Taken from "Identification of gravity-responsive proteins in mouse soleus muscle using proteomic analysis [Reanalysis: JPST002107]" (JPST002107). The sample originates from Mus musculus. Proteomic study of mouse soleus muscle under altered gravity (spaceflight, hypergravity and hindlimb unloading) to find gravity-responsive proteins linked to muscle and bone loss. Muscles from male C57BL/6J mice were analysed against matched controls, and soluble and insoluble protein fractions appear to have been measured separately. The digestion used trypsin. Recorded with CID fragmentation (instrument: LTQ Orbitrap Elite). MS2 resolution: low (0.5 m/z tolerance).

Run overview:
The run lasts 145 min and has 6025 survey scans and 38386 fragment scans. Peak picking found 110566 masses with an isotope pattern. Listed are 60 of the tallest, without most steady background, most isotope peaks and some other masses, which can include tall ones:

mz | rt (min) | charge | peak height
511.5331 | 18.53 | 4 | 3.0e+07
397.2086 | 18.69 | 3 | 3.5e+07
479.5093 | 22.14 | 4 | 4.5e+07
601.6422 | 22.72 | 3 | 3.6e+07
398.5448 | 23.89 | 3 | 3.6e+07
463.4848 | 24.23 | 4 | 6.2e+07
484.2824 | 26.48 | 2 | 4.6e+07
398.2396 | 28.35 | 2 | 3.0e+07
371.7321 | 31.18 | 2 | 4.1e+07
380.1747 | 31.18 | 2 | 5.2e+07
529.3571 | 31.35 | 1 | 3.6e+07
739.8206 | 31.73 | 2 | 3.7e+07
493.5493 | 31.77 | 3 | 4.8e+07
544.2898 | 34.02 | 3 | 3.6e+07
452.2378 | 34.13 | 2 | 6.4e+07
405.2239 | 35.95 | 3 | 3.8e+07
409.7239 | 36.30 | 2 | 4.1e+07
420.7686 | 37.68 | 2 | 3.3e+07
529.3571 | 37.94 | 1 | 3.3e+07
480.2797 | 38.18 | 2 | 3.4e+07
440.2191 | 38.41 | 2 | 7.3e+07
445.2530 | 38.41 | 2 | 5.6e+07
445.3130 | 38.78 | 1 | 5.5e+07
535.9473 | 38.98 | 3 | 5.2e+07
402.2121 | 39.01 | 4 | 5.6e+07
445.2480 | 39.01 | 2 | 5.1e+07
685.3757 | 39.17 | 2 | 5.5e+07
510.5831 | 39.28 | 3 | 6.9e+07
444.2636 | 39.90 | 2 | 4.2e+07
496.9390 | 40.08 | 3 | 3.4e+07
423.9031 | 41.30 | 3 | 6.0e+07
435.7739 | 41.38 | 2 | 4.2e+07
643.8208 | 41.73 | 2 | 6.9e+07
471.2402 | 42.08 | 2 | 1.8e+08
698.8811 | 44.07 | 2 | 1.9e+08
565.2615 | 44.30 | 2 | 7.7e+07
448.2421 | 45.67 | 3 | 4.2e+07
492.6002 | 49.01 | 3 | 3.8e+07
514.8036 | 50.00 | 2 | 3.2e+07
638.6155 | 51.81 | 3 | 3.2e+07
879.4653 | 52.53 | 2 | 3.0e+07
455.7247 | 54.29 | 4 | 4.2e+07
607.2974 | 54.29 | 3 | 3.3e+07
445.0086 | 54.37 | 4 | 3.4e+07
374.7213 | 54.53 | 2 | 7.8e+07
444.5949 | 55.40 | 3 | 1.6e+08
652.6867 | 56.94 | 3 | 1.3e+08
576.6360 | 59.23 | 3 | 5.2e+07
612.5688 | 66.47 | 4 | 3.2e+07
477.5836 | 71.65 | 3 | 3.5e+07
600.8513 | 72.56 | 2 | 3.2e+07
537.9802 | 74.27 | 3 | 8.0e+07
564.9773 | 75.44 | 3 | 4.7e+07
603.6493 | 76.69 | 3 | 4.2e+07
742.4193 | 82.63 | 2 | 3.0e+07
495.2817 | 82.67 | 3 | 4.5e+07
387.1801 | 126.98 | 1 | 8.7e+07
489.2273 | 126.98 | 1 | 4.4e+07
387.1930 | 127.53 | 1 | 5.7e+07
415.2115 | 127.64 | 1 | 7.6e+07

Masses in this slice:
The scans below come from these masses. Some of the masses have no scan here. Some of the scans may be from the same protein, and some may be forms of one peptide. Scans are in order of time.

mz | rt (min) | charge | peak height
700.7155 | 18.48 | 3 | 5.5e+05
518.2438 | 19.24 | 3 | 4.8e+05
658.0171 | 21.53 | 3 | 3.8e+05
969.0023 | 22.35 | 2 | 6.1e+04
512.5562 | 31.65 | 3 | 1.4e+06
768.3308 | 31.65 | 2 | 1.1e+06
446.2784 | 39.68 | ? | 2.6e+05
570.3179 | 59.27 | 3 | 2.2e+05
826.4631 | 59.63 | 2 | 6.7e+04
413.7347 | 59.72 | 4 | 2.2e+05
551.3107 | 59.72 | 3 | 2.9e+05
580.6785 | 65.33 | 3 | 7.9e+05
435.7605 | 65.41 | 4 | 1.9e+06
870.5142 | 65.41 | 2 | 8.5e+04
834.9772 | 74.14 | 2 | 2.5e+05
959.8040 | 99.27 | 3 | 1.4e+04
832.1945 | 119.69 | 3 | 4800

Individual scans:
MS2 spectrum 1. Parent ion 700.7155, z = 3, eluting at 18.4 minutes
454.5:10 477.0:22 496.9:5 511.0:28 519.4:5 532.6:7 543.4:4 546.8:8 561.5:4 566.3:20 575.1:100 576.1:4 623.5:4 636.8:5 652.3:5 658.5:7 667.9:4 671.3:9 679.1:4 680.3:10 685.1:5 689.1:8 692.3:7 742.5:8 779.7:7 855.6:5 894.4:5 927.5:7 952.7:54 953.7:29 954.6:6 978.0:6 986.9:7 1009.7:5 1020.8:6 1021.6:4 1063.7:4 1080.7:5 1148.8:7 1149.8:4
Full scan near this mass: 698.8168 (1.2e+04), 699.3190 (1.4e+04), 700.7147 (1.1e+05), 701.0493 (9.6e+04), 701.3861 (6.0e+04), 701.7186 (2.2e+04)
Peak identities: 543.4 is y5, 742.5 is y7, 855.6 is y8, 952.7 is y9, 477.0 is y9++, 1080.7 is y10, 454.5 is b8++, 1020.8 is b9, 511.0 is b9++, 1148.8 is b10, 575.1 is b10++, 623.5 is b11++, 680.3 is b12++, 779.7 is b14++, 566.3 is b10-H2O++ or b10-NH3++, 671.3 is y6 or b12-H2O++, 953.7 is y9 isotope, 1021.6 is b9 isotope, 1149.8 is b10 isotope
Possible sequences:
- (cam)-KKGQHAAEIQPLAQSHATK (0.35)
- KK(cam)GQHAAEIQPLAQSHATK (0.15)
- K(cam)KGQHAAEIQPLAQSHATK (0.10)
- KKGQH(cam)AAEIQPLAQSHATK (0.10)
The site of the modification is ambiguous.

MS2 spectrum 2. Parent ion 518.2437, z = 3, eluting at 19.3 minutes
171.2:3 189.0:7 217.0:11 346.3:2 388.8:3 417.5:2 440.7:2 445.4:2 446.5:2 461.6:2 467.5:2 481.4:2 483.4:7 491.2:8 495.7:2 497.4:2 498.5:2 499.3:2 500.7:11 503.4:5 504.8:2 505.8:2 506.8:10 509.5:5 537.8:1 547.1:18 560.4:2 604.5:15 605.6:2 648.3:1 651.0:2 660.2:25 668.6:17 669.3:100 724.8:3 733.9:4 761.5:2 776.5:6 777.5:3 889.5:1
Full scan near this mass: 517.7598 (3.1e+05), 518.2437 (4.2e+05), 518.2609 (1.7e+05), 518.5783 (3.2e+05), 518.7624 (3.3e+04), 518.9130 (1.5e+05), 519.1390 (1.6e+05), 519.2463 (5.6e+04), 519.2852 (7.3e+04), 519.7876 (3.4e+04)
Peak identities: none made
Possible sequences: no confident match

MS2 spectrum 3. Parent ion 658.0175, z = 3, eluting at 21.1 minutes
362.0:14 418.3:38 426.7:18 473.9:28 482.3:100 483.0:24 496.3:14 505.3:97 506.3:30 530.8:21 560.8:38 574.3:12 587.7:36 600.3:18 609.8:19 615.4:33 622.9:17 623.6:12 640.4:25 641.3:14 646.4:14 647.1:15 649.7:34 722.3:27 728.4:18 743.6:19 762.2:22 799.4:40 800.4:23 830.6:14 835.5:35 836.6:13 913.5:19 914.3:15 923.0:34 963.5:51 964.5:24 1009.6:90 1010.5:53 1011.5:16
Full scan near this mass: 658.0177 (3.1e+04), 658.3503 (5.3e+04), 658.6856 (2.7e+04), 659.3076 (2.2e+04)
Peak identities: 600.3 is y5, 728.4 is y6, 799.4 is y7, 1009.6 is y9, 505.3 is y9++, 615.4 is y17+++, 722.3 is b7, 835.5 is b8, 418.3 is b8++, 963.5 is b9, 482.3 is b9++, 530.8 is b10++, 587.7 is b11++, 622.9 is b12++, 496.3 is y4-NH3 or y9-H2O++, 913.5 is b17++ or y17-H2O++, 800.4 is y7 isotope, 836.6 is b8 isotope, 964.5 is b9 isotope, 1010.5 is y9 isotope
Possible sequences:
- KGQHAAEIQPLAQSH(cam)ATK (0.35)

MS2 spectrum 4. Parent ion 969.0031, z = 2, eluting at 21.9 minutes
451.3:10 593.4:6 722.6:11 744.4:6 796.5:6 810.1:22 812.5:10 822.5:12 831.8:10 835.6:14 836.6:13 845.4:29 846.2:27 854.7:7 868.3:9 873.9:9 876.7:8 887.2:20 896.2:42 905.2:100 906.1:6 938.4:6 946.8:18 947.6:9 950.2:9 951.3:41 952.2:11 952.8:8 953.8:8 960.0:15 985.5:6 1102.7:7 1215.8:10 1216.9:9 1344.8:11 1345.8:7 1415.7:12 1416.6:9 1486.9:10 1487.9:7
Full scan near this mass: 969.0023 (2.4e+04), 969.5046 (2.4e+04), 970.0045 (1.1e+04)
Peak identities: none made
Possible sequences: no confident match

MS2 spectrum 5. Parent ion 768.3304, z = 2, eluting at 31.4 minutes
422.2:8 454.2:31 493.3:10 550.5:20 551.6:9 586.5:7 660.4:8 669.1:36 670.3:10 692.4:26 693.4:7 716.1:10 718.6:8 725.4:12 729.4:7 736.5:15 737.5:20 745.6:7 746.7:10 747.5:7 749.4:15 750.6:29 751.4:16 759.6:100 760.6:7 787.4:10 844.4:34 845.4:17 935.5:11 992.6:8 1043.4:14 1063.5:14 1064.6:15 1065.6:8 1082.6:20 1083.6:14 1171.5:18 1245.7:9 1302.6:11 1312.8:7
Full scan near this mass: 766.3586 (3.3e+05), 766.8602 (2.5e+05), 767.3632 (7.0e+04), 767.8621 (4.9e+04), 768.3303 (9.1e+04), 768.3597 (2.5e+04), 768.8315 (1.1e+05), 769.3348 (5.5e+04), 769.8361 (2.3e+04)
Peak identities: 493.3 is y5, 692.4 is y7, 935.5 is y10, 1082.6 is y11, 454.2 is b4, 729.4 is b7, 844.4 is b8, 1043.4 is b10, 1171.5 is b12, 586.5 is b12++, 1302.6 is b13, 1064.6 is y11-H2O, 759.6 is p-H2O++, 693.4 is y7 isotope, 845.4 is b8 isotope, 1065.6 is y11-H2O isotope, 1083.6 is y11 isotope
Possible sequences:
- (cam)-HSGDFGADAQGAMSK (0.55)
- H(cam)SGDFGADAQGAMSK (0.10)
- HSGD(cam)FGADAQGAMSK (0.05)
The site of the modification is ambiguous.

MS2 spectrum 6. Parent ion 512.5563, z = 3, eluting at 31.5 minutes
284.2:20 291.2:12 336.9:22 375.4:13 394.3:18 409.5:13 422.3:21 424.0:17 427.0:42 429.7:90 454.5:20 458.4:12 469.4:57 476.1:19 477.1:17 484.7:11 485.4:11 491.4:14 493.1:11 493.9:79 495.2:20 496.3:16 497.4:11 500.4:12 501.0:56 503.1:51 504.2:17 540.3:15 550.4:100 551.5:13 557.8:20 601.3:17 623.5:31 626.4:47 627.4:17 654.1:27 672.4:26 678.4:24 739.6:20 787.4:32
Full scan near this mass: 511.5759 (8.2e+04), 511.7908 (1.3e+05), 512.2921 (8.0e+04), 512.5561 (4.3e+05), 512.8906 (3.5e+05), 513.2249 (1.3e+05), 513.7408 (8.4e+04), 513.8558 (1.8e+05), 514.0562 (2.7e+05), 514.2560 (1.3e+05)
Peak identities: none made
Possible sequences: unassigned

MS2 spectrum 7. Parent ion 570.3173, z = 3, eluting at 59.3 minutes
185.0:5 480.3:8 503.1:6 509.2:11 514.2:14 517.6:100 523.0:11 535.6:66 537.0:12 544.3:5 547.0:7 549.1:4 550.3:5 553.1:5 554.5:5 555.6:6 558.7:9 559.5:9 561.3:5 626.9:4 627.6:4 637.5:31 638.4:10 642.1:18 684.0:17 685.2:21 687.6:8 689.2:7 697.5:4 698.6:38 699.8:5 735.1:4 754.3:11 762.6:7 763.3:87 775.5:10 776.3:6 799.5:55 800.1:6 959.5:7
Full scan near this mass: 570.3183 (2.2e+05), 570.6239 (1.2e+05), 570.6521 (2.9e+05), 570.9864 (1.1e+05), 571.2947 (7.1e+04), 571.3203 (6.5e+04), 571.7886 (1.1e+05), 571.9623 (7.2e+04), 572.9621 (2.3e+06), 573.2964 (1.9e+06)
Peak identities: 637.5 is y5, 642.1 is y10++, 698.6 is y11++, 763.3 is y12++, 509.2 is y12+++, 185.0 is b2, 959.5 is b8, 480.3 is b8++, 537.0 is b9++, 559.5 is y9-H2O++, 754.3 is y12-H2O++ or y12-NH3++, 638.4 is y5 isotope
Possible sequences:
- ALELFRNDIAAK(cam)YK (0.35)

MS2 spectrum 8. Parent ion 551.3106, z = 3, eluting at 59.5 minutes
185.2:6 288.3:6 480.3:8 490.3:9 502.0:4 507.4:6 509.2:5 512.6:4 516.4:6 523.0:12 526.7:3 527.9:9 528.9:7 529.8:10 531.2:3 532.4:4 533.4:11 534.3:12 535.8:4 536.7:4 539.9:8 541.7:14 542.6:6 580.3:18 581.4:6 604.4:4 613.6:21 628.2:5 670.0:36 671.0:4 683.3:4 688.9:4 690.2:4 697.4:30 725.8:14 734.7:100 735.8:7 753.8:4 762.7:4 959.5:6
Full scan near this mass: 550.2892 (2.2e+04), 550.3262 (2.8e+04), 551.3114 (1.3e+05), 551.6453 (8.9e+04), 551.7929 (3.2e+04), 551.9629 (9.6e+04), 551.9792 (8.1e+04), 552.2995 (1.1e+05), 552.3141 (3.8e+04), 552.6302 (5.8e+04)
Peak identities: 509.2 is y4, 580.3 is y5, 539.9 is y9++, 613.6 is y10++, 670.0 is y11++, 734.7 is y12++, 490.3 is y12+++, 185.2 is b2, 959.5 is b8, 480.3 is b8++, 527.9 is y13+++ or b9-H2O++, 725.8 is y12-H2O++ or y12-NH3++, 581.4 is y5 isotope
Possible sequences:
- ALELFRNDIAAKYK (0.99)

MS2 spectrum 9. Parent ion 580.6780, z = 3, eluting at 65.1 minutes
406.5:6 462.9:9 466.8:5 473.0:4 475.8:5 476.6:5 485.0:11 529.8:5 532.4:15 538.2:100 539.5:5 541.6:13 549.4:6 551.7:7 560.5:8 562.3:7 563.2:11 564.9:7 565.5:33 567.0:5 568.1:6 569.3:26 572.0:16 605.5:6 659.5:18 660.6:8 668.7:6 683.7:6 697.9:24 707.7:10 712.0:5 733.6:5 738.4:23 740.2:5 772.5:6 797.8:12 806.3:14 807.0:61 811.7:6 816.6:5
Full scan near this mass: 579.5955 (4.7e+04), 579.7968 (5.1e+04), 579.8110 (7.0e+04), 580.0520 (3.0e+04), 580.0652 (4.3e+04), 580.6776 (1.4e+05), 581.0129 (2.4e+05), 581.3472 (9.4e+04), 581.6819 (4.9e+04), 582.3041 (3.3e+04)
Peak identities: 659.5 is y6, 772.5 is y7, 473.0 is y9++, 738.4 is y14++, 806.3 is y15++, 538.2 is y15+++, 485.0 is b9++, 541.6 is b10++, 733.6 is b14++, 797.8 is b15++ or y15-H2O++, 660.6 is y6 isotope
Possible sequences:
- KHGC(cam)TVLTALGTILKK (0.99)

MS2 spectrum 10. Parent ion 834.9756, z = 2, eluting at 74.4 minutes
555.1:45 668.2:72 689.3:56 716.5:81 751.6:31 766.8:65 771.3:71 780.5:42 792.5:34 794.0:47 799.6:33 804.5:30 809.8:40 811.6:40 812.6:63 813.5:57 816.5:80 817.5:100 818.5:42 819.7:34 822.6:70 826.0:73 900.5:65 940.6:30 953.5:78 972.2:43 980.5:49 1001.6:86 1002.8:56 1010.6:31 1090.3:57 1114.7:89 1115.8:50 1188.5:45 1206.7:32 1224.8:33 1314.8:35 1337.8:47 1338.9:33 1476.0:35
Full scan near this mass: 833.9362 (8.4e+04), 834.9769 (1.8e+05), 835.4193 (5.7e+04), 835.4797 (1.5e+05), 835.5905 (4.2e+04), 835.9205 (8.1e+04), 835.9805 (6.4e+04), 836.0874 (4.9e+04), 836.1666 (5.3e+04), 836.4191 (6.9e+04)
Peak identities: 716.5 is y6, 900.5 is y8, 1001.6 is y9, 1114.7 is y10, 1314.8 is y12, 555.1 is b5, 668.2 is b6, 953.5 is b9, 1010.6 is b10, 1224.8 is b12, 1337.8 is b13, 826.0 is p-H2O++, 1115.8 is y10 isotope, 1338.9 is b13 isotope
Possible sequences:
- HGC(cam)TVLTALGTILK(cam)K (0.70)

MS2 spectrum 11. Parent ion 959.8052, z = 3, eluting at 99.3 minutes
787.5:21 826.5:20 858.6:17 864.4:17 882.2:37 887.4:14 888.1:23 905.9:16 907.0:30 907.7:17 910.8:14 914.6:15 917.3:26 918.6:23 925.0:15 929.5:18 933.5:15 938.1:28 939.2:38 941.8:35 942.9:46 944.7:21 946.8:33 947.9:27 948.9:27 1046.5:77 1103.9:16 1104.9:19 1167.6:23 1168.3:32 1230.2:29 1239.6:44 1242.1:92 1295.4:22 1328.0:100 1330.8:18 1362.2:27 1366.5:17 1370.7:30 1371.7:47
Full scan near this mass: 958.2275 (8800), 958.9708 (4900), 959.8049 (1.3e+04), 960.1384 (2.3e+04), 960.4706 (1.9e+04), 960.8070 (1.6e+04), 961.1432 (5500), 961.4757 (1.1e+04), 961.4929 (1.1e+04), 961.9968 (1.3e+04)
Peak identities: 946.8 is y17++, 1046.5 is y19++, 1103.9 is y20++, 1167.6 is y22++, 1370.7 is y26++, 1295.4 is b24++, 1330.8 is b25++, 1366.5 is b26++, 826.5 is y7-H2O or b23+++, 887.4 is b18++ or b25+++
Possible sequences:
- HSGDFGADAQGAMSKALELFRND(cam)IAAK (0.25)

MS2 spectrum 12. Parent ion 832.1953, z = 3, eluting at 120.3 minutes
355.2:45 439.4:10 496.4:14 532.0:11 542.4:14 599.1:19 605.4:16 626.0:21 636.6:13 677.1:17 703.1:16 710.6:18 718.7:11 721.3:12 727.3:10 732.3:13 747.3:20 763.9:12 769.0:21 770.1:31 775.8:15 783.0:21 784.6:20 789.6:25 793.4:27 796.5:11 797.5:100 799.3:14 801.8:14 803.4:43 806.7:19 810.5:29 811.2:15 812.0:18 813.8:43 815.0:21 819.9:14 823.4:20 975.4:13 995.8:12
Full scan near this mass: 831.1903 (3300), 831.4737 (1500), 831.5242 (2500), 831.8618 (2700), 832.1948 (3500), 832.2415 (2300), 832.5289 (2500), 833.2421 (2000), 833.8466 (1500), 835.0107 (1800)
Peak identities: none made
Possible sequences: unidentified

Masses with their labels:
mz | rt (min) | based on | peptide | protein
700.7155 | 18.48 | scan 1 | (cam)-KKGQHAAEIQPLAQSHATK (only a guess) | Mb, if the peptide is right
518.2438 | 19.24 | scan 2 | no label | -
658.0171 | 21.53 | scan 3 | KGQHAAEIQPLAQSH(cam)ATK (only a guess) | Mb, if the peptide is right
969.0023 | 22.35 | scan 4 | no label | -
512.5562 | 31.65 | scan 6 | no label | -
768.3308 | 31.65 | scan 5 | (cam)-HSGDFGADAQGAMSK (uncertain) | Mb, if the peptide is right
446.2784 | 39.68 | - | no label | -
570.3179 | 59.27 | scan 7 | ALELFRNDIAAK(cam)YK (only a guess) | Mb, if the peptide is right
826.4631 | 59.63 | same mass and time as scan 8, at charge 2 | ALELFRNDIAAKYK | Mb
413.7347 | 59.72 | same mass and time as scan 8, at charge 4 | ALELFRNDIAAKYK | Mb
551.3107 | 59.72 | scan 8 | ALELFRNDIAAKYK | Mb
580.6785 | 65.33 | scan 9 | KHGC(cam)TVLTALGTILKK | Mb
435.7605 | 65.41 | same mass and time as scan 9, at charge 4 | KHGC(cam)TVLTALGTILKK | Mb
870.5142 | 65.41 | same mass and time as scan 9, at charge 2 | KHGC(cam)TVLTALGTILKK | Mb
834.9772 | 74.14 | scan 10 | HGC(cam)TVLTALGTILK(cam)K (uncertain) | Mb, if the peptide is right
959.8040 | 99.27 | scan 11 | HSGDFGADAQGAMSKALELFRND(cam)IAAK (only a guess) | Mb, if the peptide is right
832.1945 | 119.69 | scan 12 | no label | -

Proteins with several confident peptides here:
- Scans 8 and 9: 2 peptides of Myoglobin (Mb, P04247). These scans cover residues 64-79 and 135-148 of its 154 residues. Scans 1, 3, 5, 7, 10 and 11 may belong here too.